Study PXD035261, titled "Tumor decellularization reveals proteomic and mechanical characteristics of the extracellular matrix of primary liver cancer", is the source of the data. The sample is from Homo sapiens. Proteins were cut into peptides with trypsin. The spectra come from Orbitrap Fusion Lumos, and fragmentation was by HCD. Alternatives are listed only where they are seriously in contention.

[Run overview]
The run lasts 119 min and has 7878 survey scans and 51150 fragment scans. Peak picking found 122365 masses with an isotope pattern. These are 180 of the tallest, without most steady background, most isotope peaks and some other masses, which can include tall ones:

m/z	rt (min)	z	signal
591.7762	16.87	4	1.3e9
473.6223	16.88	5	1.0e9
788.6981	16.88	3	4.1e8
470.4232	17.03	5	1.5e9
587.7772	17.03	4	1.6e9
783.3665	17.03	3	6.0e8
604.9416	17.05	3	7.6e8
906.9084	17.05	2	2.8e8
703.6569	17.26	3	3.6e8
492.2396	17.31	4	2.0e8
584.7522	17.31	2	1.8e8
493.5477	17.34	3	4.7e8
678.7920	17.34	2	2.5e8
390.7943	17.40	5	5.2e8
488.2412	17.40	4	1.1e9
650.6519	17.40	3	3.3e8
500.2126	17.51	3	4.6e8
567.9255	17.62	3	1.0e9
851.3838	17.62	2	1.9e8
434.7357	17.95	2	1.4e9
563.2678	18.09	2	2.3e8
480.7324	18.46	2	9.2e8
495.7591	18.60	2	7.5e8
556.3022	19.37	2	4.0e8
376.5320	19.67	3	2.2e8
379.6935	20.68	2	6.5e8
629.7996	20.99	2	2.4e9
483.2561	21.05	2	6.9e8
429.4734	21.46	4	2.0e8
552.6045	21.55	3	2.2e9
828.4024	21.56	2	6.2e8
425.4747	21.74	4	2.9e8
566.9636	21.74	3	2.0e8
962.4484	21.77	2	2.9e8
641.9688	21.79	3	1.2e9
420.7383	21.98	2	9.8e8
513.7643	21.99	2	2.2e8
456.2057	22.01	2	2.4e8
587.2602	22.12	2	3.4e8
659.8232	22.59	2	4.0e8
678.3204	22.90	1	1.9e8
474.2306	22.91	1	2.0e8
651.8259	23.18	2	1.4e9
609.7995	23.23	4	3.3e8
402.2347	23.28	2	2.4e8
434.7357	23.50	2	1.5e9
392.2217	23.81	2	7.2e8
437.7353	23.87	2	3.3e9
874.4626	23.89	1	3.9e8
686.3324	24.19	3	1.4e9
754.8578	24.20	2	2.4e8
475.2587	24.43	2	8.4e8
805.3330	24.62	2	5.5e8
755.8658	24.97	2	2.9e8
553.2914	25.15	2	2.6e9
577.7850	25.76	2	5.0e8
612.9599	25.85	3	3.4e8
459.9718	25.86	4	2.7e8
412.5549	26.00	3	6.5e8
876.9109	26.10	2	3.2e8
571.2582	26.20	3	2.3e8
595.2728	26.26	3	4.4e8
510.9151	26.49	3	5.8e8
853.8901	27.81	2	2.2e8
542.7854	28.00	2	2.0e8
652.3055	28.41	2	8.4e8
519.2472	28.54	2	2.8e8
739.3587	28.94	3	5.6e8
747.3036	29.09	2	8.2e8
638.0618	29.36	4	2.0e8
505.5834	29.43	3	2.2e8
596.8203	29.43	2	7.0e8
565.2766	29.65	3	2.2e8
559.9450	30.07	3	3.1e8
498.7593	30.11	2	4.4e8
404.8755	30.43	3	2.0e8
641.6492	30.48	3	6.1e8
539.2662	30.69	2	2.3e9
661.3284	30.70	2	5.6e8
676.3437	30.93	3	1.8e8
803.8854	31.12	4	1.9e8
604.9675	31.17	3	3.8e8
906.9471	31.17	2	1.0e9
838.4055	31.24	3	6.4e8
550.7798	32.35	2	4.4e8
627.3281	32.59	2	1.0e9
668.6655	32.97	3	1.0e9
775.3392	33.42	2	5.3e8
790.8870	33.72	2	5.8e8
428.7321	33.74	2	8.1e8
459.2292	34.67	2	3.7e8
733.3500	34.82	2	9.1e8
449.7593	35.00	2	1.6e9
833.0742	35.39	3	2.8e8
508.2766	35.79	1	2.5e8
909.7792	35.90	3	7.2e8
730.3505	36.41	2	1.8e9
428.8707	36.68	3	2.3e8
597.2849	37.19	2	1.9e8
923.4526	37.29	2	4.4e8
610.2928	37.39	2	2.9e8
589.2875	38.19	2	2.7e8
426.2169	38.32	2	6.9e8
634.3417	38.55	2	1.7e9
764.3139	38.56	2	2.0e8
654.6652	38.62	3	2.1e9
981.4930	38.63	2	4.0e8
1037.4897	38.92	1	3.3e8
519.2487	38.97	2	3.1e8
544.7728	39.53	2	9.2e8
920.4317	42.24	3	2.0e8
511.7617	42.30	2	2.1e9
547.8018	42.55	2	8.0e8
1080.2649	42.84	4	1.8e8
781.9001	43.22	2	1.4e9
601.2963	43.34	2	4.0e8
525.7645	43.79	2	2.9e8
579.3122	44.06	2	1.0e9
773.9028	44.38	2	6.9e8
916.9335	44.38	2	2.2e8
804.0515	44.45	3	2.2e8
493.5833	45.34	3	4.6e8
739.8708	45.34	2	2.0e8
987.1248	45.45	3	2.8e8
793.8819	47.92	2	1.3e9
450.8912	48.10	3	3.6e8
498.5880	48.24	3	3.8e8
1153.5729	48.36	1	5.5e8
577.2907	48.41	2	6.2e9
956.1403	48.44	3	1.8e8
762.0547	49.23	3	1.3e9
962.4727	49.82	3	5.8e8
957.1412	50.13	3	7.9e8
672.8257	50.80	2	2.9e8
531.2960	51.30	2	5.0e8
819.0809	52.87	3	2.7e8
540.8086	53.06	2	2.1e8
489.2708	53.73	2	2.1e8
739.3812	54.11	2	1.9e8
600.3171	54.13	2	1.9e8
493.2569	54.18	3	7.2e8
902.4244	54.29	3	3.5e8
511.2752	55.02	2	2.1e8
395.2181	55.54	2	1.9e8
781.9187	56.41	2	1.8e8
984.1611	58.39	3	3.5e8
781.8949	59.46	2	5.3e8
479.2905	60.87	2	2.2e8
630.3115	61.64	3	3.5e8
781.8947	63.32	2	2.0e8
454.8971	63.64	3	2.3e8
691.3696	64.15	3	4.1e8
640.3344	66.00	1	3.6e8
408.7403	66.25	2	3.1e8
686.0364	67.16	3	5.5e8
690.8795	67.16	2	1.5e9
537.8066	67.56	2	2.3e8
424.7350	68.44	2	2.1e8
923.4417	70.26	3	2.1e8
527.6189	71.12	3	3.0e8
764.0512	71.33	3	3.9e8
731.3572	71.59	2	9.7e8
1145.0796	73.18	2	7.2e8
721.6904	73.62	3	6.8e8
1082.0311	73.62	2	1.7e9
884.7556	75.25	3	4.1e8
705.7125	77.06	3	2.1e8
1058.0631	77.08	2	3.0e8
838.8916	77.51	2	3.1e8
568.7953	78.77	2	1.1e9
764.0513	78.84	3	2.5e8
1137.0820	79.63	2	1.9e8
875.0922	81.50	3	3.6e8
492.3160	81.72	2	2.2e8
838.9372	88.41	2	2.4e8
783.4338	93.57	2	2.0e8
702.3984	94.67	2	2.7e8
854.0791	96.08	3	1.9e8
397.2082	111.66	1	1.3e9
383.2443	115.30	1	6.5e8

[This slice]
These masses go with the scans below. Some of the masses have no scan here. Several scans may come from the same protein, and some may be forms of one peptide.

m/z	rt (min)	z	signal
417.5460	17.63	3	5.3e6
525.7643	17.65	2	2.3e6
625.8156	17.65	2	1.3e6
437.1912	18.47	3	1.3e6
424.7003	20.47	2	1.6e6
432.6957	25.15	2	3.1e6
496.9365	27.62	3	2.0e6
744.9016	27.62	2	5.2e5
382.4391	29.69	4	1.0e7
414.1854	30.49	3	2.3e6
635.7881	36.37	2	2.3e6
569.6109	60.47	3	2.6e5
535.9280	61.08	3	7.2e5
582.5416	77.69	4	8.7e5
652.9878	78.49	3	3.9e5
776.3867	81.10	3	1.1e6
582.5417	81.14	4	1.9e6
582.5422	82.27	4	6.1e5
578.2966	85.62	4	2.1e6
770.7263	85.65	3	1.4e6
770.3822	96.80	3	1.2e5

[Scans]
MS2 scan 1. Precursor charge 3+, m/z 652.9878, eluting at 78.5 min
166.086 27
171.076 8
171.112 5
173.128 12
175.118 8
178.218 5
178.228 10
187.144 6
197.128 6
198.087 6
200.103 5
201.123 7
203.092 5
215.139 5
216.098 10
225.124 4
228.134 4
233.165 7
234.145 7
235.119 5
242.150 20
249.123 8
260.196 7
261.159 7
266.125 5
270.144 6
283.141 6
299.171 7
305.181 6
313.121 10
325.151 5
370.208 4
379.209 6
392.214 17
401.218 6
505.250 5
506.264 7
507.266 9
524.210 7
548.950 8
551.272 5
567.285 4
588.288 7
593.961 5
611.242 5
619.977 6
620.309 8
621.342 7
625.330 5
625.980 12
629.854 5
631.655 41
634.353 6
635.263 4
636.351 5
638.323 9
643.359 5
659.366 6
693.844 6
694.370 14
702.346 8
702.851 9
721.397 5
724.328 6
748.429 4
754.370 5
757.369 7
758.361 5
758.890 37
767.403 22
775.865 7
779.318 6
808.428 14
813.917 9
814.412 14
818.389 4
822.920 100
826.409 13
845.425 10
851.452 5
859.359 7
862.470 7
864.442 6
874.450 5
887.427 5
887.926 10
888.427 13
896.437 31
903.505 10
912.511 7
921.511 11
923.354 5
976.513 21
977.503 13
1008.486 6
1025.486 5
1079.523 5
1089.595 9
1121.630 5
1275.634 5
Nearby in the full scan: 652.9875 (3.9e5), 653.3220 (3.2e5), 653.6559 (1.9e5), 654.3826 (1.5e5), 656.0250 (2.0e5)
Suggested sequence: LQGAHLTSILSHEEQM[Oxidation]F
Certainty: almost certain
From: Versican core protein (VCAN, P13611)
Marked peaks: 166.086 -> y1, 225.124 -> b2-NH3, 242.150 -> b2, 249.123 -> y2-CH4SO, 266.125 -> int(GAH), 299.171 -> b3, 313.121 -> y2, 370.208 -> b4, 379.209 -> int(GAHL), 507.266 -> b5, 524.210 -> int(HEEQ), 629.854 -> b12^2+, 631.655 -> prec-CH4SO^3+, 635.263 -> y5-CH4SO, 694.370 -> b13^2+, 721.397 -> b7, 758.890 -> b14^2+, 808.428 -> b8, 813.917 -> b15-H2O^2+, 814.412 -> b15-NH3^2+, 822.920 -> b15^2+, 859.359 -> y7-CH4SO, 887.427 -> b16-H2O^2+, 887.926 -> b16-NH3^2+, 888.427 -> b16-NH3^2+ M+1, 896.437 -> b16^2+, 903.505 -> b9-H2O, 921.511 -> b9, 923.354 -> y7, 1121.630 -> b11

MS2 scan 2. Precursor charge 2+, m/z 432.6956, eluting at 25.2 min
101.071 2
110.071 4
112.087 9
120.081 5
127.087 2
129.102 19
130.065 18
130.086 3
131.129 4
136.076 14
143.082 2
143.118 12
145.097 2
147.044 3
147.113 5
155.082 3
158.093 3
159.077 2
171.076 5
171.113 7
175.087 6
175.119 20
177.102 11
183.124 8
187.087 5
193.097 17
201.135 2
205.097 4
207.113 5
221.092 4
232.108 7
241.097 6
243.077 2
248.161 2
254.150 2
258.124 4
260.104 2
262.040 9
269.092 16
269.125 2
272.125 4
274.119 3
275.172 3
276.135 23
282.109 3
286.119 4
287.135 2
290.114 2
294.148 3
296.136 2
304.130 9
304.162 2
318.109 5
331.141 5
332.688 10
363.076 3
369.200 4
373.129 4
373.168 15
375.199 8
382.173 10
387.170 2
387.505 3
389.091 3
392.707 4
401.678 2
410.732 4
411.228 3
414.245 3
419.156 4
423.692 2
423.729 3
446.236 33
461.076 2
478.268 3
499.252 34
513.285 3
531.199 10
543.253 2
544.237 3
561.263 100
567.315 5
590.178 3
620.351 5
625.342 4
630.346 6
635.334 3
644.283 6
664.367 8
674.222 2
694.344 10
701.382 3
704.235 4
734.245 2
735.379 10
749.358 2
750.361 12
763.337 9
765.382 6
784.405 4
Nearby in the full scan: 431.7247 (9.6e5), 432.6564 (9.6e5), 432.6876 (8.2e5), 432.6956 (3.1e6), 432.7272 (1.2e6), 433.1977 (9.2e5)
Suggested sequence: TW[Oxidation]DAAER
Certainty: highly likely
From: Versican core protein (VCAN, P13611)
Marked peaks: 112.087 -> imm R-NH3, 158.093 -> y1-NH3, 175.119 -> y1, 272.125 -> int(AAE), 276.135 -> a2, 286.119 -> b2-H2O, 287.135 -> y2-NH3, 304.130 -> b2, 304.162 -> y2, 373.168 -> y6-H2O^2+, 375.199 -> y3, 382.173 -> y6^2+, 419.156 -> b3, 423.692 -> prec-H2O^2+, 446.236 -> y4, 543.253 -> y5-H2O, 544.237 -> y5-NH3, 561.263 -> y5, 763.337 -> y6

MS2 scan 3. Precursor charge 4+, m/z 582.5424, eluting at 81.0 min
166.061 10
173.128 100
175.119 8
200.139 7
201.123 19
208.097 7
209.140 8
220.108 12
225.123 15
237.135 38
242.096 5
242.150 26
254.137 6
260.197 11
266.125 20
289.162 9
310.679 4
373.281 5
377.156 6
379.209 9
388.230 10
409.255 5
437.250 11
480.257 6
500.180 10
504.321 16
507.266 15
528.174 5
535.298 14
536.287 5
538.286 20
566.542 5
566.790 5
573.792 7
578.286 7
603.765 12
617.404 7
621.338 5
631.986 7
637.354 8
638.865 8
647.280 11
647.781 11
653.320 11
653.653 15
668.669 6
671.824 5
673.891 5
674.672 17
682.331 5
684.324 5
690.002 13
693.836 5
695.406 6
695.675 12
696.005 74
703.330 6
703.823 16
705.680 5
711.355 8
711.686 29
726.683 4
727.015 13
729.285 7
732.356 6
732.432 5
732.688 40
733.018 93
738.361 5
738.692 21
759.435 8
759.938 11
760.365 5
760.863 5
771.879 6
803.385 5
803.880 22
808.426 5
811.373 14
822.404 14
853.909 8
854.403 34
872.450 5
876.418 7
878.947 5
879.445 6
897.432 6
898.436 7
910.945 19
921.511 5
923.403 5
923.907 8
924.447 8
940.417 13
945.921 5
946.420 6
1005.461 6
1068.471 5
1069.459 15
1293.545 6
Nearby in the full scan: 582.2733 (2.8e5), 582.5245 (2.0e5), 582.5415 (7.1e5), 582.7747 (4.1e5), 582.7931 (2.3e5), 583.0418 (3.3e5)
Against scan 1, the neutral mass is about 370.20 Da heavier. Shared peaks include scan 1's b2, b5, b8 and b9. Shifted by that mass: scan 1's y7 to 1293.545 (y10 here).
Suggested sequence: LQGAHLTSILSHEEQ[Deamidated]M[Oxidation]FVNR
Certainty: almost certain
From: Versican core protein (VCAN, P13611)
Marked peaks: 175.119 -> y1, 225.123 -> b2-NH3, 242.150 -> b2, 254.137 -> b5^2+, 266.125 -> int(GAH), 289.162 -> y2, 310.679 -> b6^2+, 379.209 -> int(GAHL), 388.230 -> y3, 507.266 -> b5, 535.298 -> y4, 566.542 -> prec-CH4SO^4+, 566.790 -> prec-CH4SO^4+ M+1, 578.286 -> prec-NH3^4+, 603.765 -> y9^2+, 621.338 -> b12-NH3^2+, 647.280 -> y10^2+, 647.781 -> y10^2+ M+1, 653.320 -> y16^3+, 653.653 -> y16^3+ M+1, 671.824 -> y11-CH4SO^2+, 682.331 -> y5, 696.005 -> y18^3+, 703.823 -> y11^2+, 738.692 -> y19^3+, 760.365 -> y12^2+, 760.863 -> y12^2+ M+1, 771.879 -> y13-CH4SO^2+, 803.880 -> y13^2+, 808.426 -> b8, 811.373 -> y6, 822.404 -> y14-CH4SO^2+, 854.403 -> y14^2+, 876.418 -> y7-CH4SO, 878.947 -> y15-CH4SO^2+, 879.445 -> y15-CH4SO^2+ M+1, 910.945 -> y15^2+, 921.511 -> b9, 940.417 -> y7, 1005.461 -> y8-CH4SO, 1069.459 -> y8, 1293.545 -> y10

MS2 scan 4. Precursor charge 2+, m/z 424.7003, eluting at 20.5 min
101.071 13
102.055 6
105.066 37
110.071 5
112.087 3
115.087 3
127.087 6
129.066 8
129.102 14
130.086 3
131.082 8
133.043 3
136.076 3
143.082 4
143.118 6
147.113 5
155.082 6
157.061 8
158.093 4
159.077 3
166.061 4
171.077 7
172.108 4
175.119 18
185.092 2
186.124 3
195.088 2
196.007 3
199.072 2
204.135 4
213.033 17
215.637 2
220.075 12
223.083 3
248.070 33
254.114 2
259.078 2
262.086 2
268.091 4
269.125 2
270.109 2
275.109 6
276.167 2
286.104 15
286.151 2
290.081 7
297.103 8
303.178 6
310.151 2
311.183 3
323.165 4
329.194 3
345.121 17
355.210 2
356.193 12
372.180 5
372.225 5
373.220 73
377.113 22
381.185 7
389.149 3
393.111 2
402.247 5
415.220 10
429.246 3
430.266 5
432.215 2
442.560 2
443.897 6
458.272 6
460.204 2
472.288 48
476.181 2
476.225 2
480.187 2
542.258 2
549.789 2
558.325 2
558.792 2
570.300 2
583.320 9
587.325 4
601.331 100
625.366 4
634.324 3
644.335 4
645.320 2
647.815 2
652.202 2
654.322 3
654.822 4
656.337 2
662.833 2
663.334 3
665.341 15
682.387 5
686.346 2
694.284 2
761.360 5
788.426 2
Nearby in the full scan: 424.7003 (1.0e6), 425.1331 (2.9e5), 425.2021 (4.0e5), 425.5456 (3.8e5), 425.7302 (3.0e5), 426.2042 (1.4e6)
Suggested sequence: SC[Carbamidomethyl]EVPTR
Certainty: almost certain
From: Isoform 1 of Complement decay-accelerating factor (CD55, P08174-2) (or a close relative)
Marked peaks: 102.055 -> imm E, 112.087 -> imm R-NH3, 133.043 -> imm C(cam), 158.093 -> y1-NH3, 175.119 -> y1, 220.075 -> a2, 248.070 -> b2, 262.086 -> int(C[Carbamidomethyl]E-CO), 276.167 -> y2, 290.081 -> int(C[Carbamidomethyl]E), 355.210 -> y3-H2O, 356.193 -> y3-NH3, 372.180 -> y6-H2O^2+, 373.220 -> y3, 377.113 -> b3, 381.185 -> y6^2+, 389.149 -> int(C[Carbamidomethyl]EV), 472.288 -> y4, 476.181 -> b4, 583.320 -> y5-H2O, 601.331 -> y5, 761.360 -> y6

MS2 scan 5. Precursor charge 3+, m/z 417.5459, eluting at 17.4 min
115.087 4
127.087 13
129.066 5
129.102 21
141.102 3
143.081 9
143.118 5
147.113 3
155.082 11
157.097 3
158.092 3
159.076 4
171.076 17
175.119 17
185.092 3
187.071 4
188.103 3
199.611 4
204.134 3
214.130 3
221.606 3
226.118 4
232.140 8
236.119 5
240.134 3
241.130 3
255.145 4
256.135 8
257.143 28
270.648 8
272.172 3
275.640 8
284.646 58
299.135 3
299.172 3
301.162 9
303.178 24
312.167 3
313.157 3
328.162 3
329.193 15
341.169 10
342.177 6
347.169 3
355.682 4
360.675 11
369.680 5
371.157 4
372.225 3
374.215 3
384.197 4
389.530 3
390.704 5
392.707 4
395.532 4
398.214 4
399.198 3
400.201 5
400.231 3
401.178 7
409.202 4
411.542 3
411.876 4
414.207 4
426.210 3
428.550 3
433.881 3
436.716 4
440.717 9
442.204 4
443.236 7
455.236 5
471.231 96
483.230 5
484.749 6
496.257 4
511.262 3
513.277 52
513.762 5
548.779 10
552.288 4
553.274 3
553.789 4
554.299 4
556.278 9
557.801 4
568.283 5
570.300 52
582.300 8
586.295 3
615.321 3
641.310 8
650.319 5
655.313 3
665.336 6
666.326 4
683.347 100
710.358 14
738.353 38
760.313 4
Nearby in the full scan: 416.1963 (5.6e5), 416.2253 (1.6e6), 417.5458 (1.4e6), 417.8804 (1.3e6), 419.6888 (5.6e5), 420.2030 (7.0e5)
Suggested sequence: AGERGPPGPQ[Deamidated]GAR
Certainty: highly likely
From: Collagen alpha-1(II) chain (COL2A1, P02458)
Marked peaks: 129.066 -> b2, 158.092 -> y1-NH3, 175.119 -> y1, 236.119 -> b5^2+, 275.640 -> b6-H2O^2+, 284.646 -> b6^2+, 303.178 -> y3, 342.177 -> y7^2+, 390.704 -> y8^2+, 411.542 -> prec-H2O^3+, 411.876 -> prec-H2O^3+ M+1, 414.207 -> b4, 443.236 -> a5, 471.231 -> b5, 553.274 -> y11-NH3^2+, 568.283 -> b6, 586.295 -> y6, 665.336 -> b7, 666.326 -> y7-NH3, 683.347 -> y7

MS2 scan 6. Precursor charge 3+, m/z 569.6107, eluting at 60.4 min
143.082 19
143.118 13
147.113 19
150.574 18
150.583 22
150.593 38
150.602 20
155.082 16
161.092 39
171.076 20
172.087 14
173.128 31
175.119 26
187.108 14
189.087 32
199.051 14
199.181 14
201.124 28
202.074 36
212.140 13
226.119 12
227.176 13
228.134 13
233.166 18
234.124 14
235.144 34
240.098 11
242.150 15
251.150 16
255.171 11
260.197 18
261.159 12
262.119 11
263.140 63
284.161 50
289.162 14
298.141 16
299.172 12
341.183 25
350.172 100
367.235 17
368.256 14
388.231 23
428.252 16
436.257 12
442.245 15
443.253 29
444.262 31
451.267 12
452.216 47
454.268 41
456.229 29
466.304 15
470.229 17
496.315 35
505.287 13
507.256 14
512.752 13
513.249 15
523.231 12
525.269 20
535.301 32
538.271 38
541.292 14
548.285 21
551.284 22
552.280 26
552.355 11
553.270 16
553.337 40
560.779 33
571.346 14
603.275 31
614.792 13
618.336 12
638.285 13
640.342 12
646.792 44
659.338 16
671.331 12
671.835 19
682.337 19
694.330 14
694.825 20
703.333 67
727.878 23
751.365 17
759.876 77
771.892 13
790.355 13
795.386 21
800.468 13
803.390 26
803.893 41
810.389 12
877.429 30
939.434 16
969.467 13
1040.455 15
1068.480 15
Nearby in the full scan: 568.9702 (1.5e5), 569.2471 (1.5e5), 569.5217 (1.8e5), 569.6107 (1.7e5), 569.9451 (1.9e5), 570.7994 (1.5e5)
Compared with scan 3, this peptide measures about 620.33 Da lighter. Shared peaks include scan 3's y1, y2, y3, y4 and y5.
Suggested sequence: TSILSHEEQM[Oxidation]FVNR
Certainty: almost certain
From: Versican core protein (VCAN, P13611)
Marked peaks: 161.092 -> a2, 171.076 -> b2-H2O, 175.119 -> y1, 189.087 -> b2, 284.161 -> b3-H2O, 289.162 -> y2, 388.231 -> y3, 451.267 -> int(ILSH), 470.229 -> y7^2+, 513.249 -> b9^2+, 535.301 -> y4, 603.275 -> y9^2+, 614.792 -> y10-CH4SO^2+, 618.336 -> y5-CH4SO, 638.285 -> y10-NH3^2+, 646.792 -> y10^2+, 671.331 -> y11-CH4SO^2+, 682.337 -> y5, 694.330 -> y11-H2O^2+, 694.825 -> y11-NH3^2+, 703.333 -> y11^2+, 727.878 -> y12-CH4SO^2+, 751.365 -> y12-NH3^2+, 759.876 -> y12^2+, 803.390 -> y13^2+, 803.893 -> y13^2+ M+1, 810.389 -> y6, 939.434 -> y7, 1068.480 -> y8

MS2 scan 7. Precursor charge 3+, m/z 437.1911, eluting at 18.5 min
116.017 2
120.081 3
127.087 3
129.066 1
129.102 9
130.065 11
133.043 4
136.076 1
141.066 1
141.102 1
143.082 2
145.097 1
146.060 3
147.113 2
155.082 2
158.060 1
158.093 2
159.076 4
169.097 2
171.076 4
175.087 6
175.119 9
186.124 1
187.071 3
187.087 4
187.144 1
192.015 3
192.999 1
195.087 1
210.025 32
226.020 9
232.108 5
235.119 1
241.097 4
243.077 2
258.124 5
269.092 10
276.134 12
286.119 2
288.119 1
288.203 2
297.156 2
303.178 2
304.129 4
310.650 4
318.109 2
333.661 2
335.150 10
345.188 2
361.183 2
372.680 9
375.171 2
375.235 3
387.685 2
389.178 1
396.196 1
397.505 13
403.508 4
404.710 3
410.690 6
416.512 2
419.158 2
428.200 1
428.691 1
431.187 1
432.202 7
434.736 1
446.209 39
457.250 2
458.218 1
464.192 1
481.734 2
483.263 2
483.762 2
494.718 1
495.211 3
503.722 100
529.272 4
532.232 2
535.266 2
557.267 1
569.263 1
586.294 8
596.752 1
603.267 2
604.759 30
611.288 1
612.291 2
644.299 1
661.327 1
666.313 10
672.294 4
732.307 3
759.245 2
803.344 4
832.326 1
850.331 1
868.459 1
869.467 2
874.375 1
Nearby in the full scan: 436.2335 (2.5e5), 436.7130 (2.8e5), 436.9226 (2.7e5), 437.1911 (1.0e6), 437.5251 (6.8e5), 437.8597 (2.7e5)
Compared with scan 2, the neutral mass is about 445.17 Da heavier. Recurring here: that scan's b2, b3 and y1. Moved by the same mass, divided by the ion's charge: scan 2's y6^2+ to 604.759 (y9^2+ here).
Suggested sequence: TW[Oxidation]DAAEREC[Carbamidomethyl]R
Certainty: more likely than not
From: Versican core protein (VCAN, P13611), if the peptide is right
Marked peaks: 133.043 -> imm C(cam), 143.082 -> int(AA), 158.093 -> y1-NH3, 159.076 -> int(DA-CO), 175.119 -> y1, 187.071 -> int(DA), 276.134 -> a2, 286.119 -> b2-H2O, 304.129 -> b2, 310.650 -> y4^2+, 318.109 -> int(W[Oxidation]D), 335.150 -> y2, 375.171 -> y5^2+, 403.508 -> y9^3+, 410.690 -> y6^2+, 419.158 -> b3, 431.187 -> prec-H2O^3+, 446.209 -> y7^2+, 464.192 -> y3, 494.718 -> y8-H2O^2+, 495.211 -> y8-NH3^2+, 503.722 -> y8^2+, 603.267 -> y4-NH3, 604.759 -> y9^2+, 732.307 -> y5-NH3, 803.344 -> y6-NH3, 874.375 -> y7-NH3

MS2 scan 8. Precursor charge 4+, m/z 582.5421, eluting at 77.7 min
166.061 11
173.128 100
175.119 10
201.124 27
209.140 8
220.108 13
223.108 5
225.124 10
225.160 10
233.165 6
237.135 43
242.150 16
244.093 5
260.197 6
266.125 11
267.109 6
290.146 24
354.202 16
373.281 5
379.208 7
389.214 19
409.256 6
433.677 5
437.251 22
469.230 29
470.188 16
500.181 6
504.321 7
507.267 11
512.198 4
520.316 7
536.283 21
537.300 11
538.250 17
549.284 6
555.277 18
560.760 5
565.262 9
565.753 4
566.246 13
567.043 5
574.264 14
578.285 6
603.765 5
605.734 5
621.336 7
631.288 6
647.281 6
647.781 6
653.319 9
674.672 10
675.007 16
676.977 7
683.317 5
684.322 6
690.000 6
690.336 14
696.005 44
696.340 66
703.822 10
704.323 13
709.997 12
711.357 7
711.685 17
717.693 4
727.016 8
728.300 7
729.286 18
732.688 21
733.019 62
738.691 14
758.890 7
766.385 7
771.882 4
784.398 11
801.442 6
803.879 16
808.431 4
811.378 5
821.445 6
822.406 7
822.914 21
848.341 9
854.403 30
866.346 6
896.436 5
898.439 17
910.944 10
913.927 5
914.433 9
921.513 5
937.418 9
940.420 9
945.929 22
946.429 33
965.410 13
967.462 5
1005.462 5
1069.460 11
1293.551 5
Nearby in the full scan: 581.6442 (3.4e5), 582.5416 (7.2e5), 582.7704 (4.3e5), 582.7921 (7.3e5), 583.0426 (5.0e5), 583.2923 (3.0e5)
Same precursor as scan 3, but 3 min earlier. A modification may sit on another residue here, which would move the fragments between the two sites. Shared peaks include that scan's y10^2+, y11^2+, y13^2+, y14^2+, y15^2+, y16^3+, y18^3+ and y19^3+.
Suggested sequence: LQGAHLTSILSHEEQM[Oxidation]FVN[Deamidated]R
Certainty: almost certain
From: Versican core protein (VCAN, P13611)
Marked peaks: 175.119 -> y1, 225.124 -> b2-NH3, 242.150 -> b2, 266.125 -> int(GAH), 290.146 -> y2, 379.208 -> int(GAHL), 389.214 -> y3, 507.267 -> b5, 536.283 -> y4, 578.285 -> prec-NH3^4+, 603.765 -> y9^2+, 621.336 -> b12-NH3^2+, 647.281 -> y10^2+, 647.781 -> y10^2+ M+1, 653.319 -> y16^3+, 683.317 -> y5, 696.005 -> y18^3+, 696.340 -> y18^3+ M+1, 703.822 -> y11^2+, 704.323 -> y11^2+ M+1, 738.691 -> y19^3+, 758.890 -> b14^2+, 771.882 -> y13-CH4SO^2+, 803.879 -> y13^2+, 808.431 -> b8, 811.378 -> y6, 822.406 -> y14-CH4SO^2+, 822.914 -> b15^2+, 854.403 -> y14^2+, 896.436 -> b16^2+, 910.944 -> y15^2+, 921.513 -> b9, 940.420 -> y7, 1005.462 -> y8-CH4SO, 1069.460 -> y8, 1293.551 -> y10

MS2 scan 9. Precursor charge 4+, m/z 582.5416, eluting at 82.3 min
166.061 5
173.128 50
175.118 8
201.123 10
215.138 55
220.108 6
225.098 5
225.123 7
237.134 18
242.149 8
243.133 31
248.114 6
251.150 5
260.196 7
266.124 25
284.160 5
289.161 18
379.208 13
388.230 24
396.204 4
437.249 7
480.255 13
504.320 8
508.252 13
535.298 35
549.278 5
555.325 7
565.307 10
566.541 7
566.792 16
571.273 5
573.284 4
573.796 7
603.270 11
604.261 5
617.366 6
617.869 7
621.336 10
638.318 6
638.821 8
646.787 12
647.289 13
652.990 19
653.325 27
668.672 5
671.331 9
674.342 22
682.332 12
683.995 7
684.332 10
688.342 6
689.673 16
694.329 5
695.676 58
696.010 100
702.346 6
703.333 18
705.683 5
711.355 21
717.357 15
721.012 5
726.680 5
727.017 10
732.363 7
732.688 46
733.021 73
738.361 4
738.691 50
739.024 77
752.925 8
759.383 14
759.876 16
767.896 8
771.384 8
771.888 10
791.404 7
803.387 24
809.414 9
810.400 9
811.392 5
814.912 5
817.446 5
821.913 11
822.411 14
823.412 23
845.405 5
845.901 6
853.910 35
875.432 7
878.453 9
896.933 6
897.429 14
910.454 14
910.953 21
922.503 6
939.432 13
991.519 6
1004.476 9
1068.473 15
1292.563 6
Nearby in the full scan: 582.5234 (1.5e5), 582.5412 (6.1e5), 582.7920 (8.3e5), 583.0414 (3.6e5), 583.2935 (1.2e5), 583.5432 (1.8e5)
The same precursor as scan 3. A modification may sit on another residue here, which would move the fragments between the two sites. The peaks in common include that scan's y1, y2, y3, y4, y5 and y19^3+.
Suggested sequence: LQ[Deamidated]GAHLTSILSHEEQM[Oxidation]FVNR
Certainty: highly likely
From: Versican core protein (VCAN, P13611)
Marked peaks: 175.118 -> y1, 215.138 -> a2, 225.123 -> b2-H2O, 243.133 -> b2, 266.124 -> int(GAH), 289.161 -> y2, 379.208 -> int(GAHL), 388.230 -> y3, 396.204 -> b8-H2O^2+, 480.255 -> a5, 508.252 -> b5, 535.298 -> y4, 549.278 -> b15^3+, 566.541 -> prec-CH4SO^4+, 566.792 -> prec-CH4SO^4+ M+1, 571.273 -> y9-CH4SO^2+, 603.270 -> y9^2+, 621.336 -> b6, 646.787 -> y10^2+, 647.289 -> y10^2+ M+1, 652.990 -> y16^3+, 653.325 -> y16^3+ M+1, 671.331 -> y11-CH4SO^2+, 682.332 -> y5, 694.329 -> y11-H2O^2+, 695.676 -> y18^3+, 696.010 -> y18^3+ M+1, 703.333 -> y11^2+, 738.691 -> y19^3+, 739.024 -> y19^3+ M+1, 759.383 -> b14^2+, 759.876 -> y12^2+, 771.384 -> y13-CH4SO^2+, 771.888 -> y13-CH4SO^2+ M+1, 791.404 -> b8-H2O, 803.387 -> y13^2+, 809.414 -> b8, 821.913 -> y14-CH4SO^2+, 822.411 -> y14-CH4SO^2+ M+1, 823.412 -> b15^2+, 845.405 -> y14-NH3^2+, 845.901 -> y14-NH3^2+ M+1, 853.910 -> y14^2+, 875.432 -> y7-CH4SO, 878.453 -> y15-CH4SO^2+, 896.933 -> b16^2+, 910.454 -> y15^2+, 910.953 -> y15^2+ M+1, 922.503 -> b9, 939.432 -> y7, 1004.476 -> y8-CH4SO, 1068.473 -> y8, 1292.563 -> y10

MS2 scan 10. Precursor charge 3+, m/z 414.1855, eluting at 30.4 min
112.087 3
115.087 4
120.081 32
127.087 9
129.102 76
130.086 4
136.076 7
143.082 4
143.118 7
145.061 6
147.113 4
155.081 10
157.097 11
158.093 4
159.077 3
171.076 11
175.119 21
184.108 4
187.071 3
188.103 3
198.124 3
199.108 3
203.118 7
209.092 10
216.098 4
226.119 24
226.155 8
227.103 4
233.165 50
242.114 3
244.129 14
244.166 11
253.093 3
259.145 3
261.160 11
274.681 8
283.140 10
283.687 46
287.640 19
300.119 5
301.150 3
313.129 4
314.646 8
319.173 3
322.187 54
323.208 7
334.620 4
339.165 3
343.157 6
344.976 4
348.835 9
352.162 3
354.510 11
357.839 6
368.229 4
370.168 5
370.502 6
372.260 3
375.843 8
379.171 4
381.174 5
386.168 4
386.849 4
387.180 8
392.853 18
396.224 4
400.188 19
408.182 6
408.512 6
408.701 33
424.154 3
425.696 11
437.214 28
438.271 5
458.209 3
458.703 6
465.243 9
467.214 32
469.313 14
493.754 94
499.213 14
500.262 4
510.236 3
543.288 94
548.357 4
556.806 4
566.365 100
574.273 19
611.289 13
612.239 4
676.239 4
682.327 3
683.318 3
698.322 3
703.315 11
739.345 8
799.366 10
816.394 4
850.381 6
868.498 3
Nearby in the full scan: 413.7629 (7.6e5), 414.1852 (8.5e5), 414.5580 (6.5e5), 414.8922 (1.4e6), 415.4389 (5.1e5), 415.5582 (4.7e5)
Suggested sequence: DKM[Oxidation]FEHDFR
Certainty: almost certain
From: Versican core protein (VCAN, P13611)
Marked peaks: 112.087 -> imm R-NH3, 120.081 -> imm F, 158.093 -> y1-NH3, 175.119 -> y1, 226.119 -> b2-H2O, 227.103 -> b2-NH3, 244.129 -> b2, 287.640 -> y4^2+, 322.187 -> y2, 343.157 -> y5-H2O^2+, 352.162 -> y5^2+, 375.843 -> y8^3+, 392.853 -> prec-CH4SO^3+, 408.182 -> prec-H2O^3+, 408.512 -> prec-NH3^3+, 424.154 -> int(M[Oxidation]FE), 425.696 -> y6^2+, 437.214 -> y3, 467.214 -> y7-CH4SO^2+, 499.213 -> y7^2+, 574.273 -> y4, 703.315 -> y5, 850.381 -> y6

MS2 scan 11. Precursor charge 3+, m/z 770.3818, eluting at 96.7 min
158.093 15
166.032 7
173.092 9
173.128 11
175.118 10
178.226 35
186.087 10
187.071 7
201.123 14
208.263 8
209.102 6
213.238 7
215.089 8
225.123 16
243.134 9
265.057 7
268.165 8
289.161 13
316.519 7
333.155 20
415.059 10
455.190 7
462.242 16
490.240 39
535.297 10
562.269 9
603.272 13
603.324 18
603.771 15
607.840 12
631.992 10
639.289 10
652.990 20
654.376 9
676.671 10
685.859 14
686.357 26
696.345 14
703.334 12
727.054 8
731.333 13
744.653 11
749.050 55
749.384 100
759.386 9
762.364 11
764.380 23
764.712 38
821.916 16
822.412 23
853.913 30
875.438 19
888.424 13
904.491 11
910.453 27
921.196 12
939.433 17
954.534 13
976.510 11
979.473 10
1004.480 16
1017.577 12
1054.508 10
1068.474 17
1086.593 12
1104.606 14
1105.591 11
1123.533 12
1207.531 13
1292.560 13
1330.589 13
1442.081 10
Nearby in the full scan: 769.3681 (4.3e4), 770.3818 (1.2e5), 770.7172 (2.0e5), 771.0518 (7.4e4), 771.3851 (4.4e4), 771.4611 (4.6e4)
Compared with scan 9, this peptide measures about 18.01 Da lighter. The peaks in common include scan 9's y4, y7, y8, y9^2+, y10, y11^2+, y14^2+ and y15^2+. Shifted by that mass: that scan's b2 to 225.123, b5 to 490.240, b6 to 603.324, b9 to 904.491.
Suggested sequence: LQ[Ammonia-loss]GAHLTSILSHEEQM[Oxidation]FVNR
Certainty: more likely than not
From: Versican core protein (VCAN, P13611), if the peptide is right
Marked peaks: 158.093 -> y1-NH3, 175.118 -> y1, 225.123 -> b2, 289.161 -> y2, 333.155 -> y5-NH3^2+, 462.242 -> a5, 490.240 -> b5, 535.297 -> y4, 603.272 -> y9^2+, 603.324 -> b6, 603.771 -> y9^2+ M+1, 676.671 -> y17^3+, 685.859 -> b13^2+, 686.357 -> b7-H2O, 703.334 -> y11^2+, 749.050 -> prec-CH4SO^3+, 749.384 -> prec-CH4SO^3+ M+1, 764.380 -> prec-H2O^3+, 764.712 -> prec-NH3^3+, 821.916 -> y14-CH4SO^2+, 822.412 -> y14-CH4SO^2+ M+1, 853.913 -> y14^2+, 875.438 -> y7-CH4SO, 904.491 -> b9, 910.453 -> y15^2+, 939.433 -> y7, 1004.480 -> y8-CH4SO, 1017.577 -> b10, 1068.474 -> y8, 1086.593 -> b11-H2O, 1104.606 -> b11, 1292.560 -> y10

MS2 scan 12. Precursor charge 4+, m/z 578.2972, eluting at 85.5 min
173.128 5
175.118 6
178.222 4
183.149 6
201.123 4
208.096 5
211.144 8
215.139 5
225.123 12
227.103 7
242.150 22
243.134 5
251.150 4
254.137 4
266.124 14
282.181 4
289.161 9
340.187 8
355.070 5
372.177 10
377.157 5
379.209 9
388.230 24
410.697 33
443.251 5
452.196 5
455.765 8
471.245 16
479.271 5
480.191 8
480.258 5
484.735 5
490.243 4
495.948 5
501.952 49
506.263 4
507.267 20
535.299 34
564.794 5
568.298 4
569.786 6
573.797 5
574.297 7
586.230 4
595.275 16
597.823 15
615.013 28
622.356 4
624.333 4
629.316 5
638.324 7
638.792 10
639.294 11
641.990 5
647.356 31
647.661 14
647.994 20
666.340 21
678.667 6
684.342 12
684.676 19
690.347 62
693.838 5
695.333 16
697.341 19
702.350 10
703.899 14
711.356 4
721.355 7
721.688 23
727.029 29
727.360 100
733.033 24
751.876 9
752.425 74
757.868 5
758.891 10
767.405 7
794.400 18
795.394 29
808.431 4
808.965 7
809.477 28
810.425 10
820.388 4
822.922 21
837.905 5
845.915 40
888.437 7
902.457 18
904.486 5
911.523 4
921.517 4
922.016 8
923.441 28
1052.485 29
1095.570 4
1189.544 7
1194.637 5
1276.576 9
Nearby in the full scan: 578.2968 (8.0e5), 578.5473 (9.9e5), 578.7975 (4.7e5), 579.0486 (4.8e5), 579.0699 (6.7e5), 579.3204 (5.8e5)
Compared with scan 9, this peptide measures about 16.98 Da lighter. Recurring here: that scan's y1, y2, y3 and y4. Moved by the same mass, divided by the ion's charge: that scan's b16^2+ to 888.437, y19^3+ to 733.033.
Suggested sequence: LQGAHLTSILSHEEQMFVNR
Certainty: almost certain
From: Versican core protein (VCAN, P13611)
Marked peaks: 173.128 -> int(SI-CO), 175.118 -> y1, 201.123 -> int(SI), 215.139 -> int(LT), 225.123 -> b2-NH3, 242.150 -> b2, 251.150 -> int(HL), 254.137 -> b5^2+, 266.124 -> int(GAH), 289.161 -> y2, 379.209 -> int(GAHL), 388.230 -> y3, 479.271 -> a5, 490.243 -> b5-NH3, 506.263 -> b14^3+, 507.267 -> b5, 535.299 -> y4, 573.797 -> prec-H2O^4+, 595.275 -> y9^2+, 638.792 -> y10^2+, 639.294 -> y10^2+ M+1, 647.661 -> y16^3+, 647.994 -> y16^3+ M+1, 666.340 -> y5, 690.347 -> y18^3+, 695.333 -> y11^2+, 733.033 -> y19^3+, 751.876 -> y12^2+, 758.891 -> b14^2+, 794.400 -> y6, 795.394 -> y13^2+, 808.431 -> b8, 822.922 -> b15^2+, 845.915 -> y14^2+, 888.437 -> b16^2+, 902.457 -> y15^2+, 904.486 -> b9-NH3, 921.517 -> b9, 923.441 -> y7, 1052.485 -> y8, 1189.544 -> y9, 1276.576 -> y10
Looks chimeric with: IEEVPELPLVVEDKVEGYKK (4+), giving 243.134 -> b2, 372.177 -> b3, 471.245 -> b4, 568.298 -> b5, 624.333 -> y5, 697.341 -> b6, 810.425 -> b7, 1095.570 -> y9, 1194.637 -> y10

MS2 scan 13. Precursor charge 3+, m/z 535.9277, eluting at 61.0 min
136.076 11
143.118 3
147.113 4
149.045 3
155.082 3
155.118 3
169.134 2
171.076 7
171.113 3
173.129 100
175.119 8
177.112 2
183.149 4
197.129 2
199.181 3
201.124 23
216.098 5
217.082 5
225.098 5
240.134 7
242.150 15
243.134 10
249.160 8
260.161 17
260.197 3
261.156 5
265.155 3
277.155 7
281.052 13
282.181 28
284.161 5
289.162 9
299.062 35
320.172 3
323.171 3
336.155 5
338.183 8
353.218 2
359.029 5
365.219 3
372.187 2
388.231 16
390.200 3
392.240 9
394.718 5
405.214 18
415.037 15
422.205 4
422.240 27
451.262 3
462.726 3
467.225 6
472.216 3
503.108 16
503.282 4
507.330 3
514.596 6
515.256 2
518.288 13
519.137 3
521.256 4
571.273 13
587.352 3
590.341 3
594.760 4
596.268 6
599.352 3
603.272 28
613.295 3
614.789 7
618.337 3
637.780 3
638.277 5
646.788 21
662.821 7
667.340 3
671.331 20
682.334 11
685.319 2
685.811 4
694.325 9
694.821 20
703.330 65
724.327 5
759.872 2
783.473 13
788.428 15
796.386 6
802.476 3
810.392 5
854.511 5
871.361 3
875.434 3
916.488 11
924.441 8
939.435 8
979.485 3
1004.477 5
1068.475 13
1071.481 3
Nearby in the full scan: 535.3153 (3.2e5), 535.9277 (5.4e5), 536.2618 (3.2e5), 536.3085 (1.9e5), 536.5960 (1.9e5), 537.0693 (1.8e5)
Against scan 6, this peptide measures about 101.05 Da lighter. Recurring here: scan 6's y5, y6, y7, y8, y9^2+, y10^2+, y11^2+ and y12^2+. Shifted by that mass, divided by the ion's charge: scan 6's b9^2+ to 462.726 (b8^2+ here).
Suggested sequence: SILSHEEQM[Oxidation]FVNR
Certainty: almost certain
From: Versican core protein (VCAN, P13611)
Marked peaks: 173.129 -> a2, 175.119 -> y1, 201.124 -> b2, 225.098 -> int(SH), 289.162 -> y2, 320.172 -> int(LSH-H2O), 338.183 -> int(LSH), 388.231 -> y3, 462.726 -> b8^2+, 467.225 -> int(LSHE), 514.596 -> prec-CH4SO^3+, 571.273 -> y9-CH4SO^2+, 594.760 -> y9-NH3^2+, 603.272 -> y9^2+, 614.789 -> y10-CH4SO^2+, 618.337 -> y5-CH4SO, 637.780 -> y10-H2O^2+, 638.277 -> y10-NH3^2+, 646.788 -> y10^2+, 667.340 -> b6, 671.331 -> y11-CH4SO^2+, 682.334 -> y5, 694.325 -> y11-H2O^2+, 694.821 -> y11-NH3^2+, 703.330 -> y11^2+, 759.872 -> y12^2+, 796.386 -> b7, 810.392 -> y6, 875.434 -> y7-CH4SO, 924.441 -> b8, 939.435 -> y7, 1004.477 -> y8-CH4SO, 1068.475 -> y8, 1071.481 -> b9

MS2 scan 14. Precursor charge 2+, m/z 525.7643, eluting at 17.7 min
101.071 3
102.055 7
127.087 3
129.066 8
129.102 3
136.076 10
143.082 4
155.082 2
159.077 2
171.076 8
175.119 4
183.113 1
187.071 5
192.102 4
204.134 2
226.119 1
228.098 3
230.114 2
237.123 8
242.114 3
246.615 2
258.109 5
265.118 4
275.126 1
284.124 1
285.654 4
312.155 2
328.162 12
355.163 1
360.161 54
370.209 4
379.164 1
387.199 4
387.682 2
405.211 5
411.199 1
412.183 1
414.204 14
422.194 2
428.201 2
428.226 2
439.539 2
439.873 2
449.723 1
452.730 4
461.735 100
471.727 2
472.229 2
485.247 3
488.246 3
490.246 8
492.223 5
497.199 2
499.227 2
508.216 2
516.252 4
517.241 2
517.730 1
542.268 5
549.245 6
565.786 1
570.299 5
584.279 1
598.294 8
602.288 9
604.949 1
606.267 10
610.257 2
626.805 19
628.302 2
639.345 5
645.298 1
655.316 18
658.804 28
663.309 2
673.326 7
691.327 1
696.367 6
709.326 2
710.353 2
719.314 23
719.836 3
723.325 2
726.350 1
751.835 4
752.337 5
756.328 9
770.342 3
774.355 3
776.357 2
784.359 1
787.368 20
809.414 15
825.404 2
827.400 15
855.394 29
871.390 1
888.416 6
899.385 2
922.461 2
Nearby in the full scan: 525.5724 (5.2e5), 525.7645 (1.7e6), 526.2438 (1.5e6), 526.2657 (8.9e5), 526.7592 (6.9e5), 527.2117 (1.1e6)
Suggested sequence: AGEPGLQGPAGP
Certainty: about even
From: Collagen alpha-1(II) chain (COL2A1, P02458), if the peptide is right
Marked peaks: 101.071 -> a2, 102.055 -> imm E, 129.066 -> b2, 155.082 -> y2-H2O, 226.119 -> y3-H2O, 230.114 -> a3, 258.109 -> b3, 355.163 -> b4, 412.183 -> b5, 639.345 -> y7, 696.367 -> y8, 710.353 -> b8, 922.461 -> y10

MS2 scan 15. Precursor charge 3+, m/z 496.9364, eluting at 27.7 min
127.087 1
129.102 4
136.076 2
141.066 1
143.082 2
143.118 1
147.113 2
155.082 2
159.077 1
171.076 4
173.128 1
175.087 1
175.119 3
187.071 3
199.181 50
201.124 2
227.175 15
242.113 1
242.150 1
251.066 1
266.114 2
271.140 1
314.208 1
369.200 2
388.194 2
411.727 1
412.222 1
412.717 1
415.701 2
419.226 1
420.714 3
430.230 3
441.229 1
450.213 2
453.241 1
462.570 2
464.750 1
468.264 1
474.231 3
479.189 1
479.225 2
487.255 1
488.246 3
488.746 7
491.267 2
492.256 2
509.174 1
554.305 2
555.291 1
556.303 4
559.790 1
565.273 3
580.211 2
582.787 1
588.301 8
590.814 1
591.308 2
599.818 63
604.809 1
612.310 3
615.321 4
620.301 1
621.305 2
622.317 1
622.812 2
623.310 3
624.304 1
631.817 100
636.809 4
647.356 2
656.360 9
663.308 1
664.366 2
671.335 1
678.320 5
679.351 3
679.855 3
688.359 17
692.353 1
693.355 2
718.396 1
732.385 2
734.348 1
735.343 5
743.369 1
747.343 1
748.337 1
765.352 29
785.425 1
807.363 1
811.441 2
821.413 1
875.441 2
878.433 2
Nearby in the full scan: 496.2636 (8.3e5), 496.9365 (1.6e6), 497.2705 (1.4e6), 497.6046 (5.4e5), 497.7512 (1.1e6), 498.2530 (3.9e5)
Suggested sequence: LLSGSRPVTQAGM[Oxidation]R
Certainty: almost certain
From: Isoform 1 of Complement decay-accelerating factor (CD55, P08174-2)
Marked peaks: 173.128 -> int(LS-CO), 175.119 -> y1, 199.181 -> a2, 201.124 -> int(LS), 227.175 -> b2, 314.208 -> b3, 388.194 -> int(SGSR), 450.213 -> y4, 556.303 -> y11-CH4SO^2+, 559.790 -> y10^2+, 588.301 -> y11^2+, 599.818 -> y12-CH4SO^2+, 615.321 -> y6-CH4SO, 622.812 -> y12-H2O^2+, 623.310 -> y12-NH3^2+, 631.817 -> y12^2+, 656.360 -> y13-CH4SO^2+, 679.351 -> y13-H2O^2+, 679.855 -> y13-H2O^2+ M+1, 688.359 -> y13^2+, 811.441 -> y8-CH4SO, 875.441 -> y8

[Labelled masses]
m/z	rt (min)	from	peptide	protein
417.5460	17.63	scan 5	AGERGPPGPQ[Deamidated]GAR	COL2A1
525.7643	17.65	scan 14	AGEPGLQGPAGP (uncertain)	COL2A1, if the peptide is right
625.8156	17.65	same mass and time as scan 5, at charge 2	AGERGPPGPQ[Deamidated]GAR	COL2A1
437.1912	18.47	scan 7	TW[Oxidation]DAAEREC[Carbamidomethyl]R (uncertain)	VCAN, if the peptide is right
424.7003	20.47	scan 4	SC[Carbamidomethyl]EVPTR	CD55 (or a close relative)
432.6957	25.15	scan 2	TW[Oxidation]DAAER	VCAN
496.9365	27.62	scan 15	LLSGSRPVTQAGM[Oxidation]R	CD55
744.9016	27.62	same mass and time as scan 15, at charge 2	LLSGSRPVTQAGM[Oxidation]R	CD55
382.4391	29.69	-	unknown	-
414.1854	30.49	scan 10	DKM[Oxidation]FEHDFR	VCAN
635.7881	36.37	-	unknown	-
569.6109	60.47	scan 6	TSILSHEEQM[Oxidation]FVNR	VCAN
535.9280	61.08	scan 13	SILSHEEQM[Oxidation]FVNR	VCAN
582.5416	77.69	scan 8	LQGAHLTSILSHEEQM[Oxidation]FVN[Deamidated]R	VCAN
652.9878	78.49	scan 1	LQGAHLTSILSHEEQM[Oxidation]F	VCAN
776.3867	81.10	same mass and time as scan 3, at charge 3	LQGAHLTSILSHEEQ[Deamidated]M[Oxidation]FVNR	VCAN
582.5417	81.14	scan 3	LQGAHLTSILSHEEQ[Deamidated]M[Oxidation]FVNR	VCAN
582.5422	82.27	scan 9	LQ[Deamidated]GAHLTSILSHEEQM[Oxidation]FVNR	VCAN
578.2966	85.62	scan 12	LQGAHLTSILSHEEQMFVNR	VCAN
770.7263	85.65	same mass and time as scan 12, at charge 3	LQGAHLTSILSHEEQMFVNR	VCAN
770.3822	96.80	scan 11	LQ[Ammonia-loss]GAHLTSILSHEEQM[Oxidation]FVNR (uncertain)	VCAN, if the peptide is right

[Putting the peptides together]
- Scans 1, 2, 3, 6, 8, 9, 10, 12 and 13: 6 peptides of Versican core protein (VCAN, P13611). These scans cover residues 3189-3195, 3199-3218 and 3230-3238 of its 3396 residues. Scans 7 and 11 may belong here too.
- Scans 4 and 15: 2 peptides of Isoform 1 of Complement decay-accelerating factor (CD55, P08174-2). These scans cover residues 97-103 and 358-371 of its 440 residues. 1 of the peptides could also come from a close relative.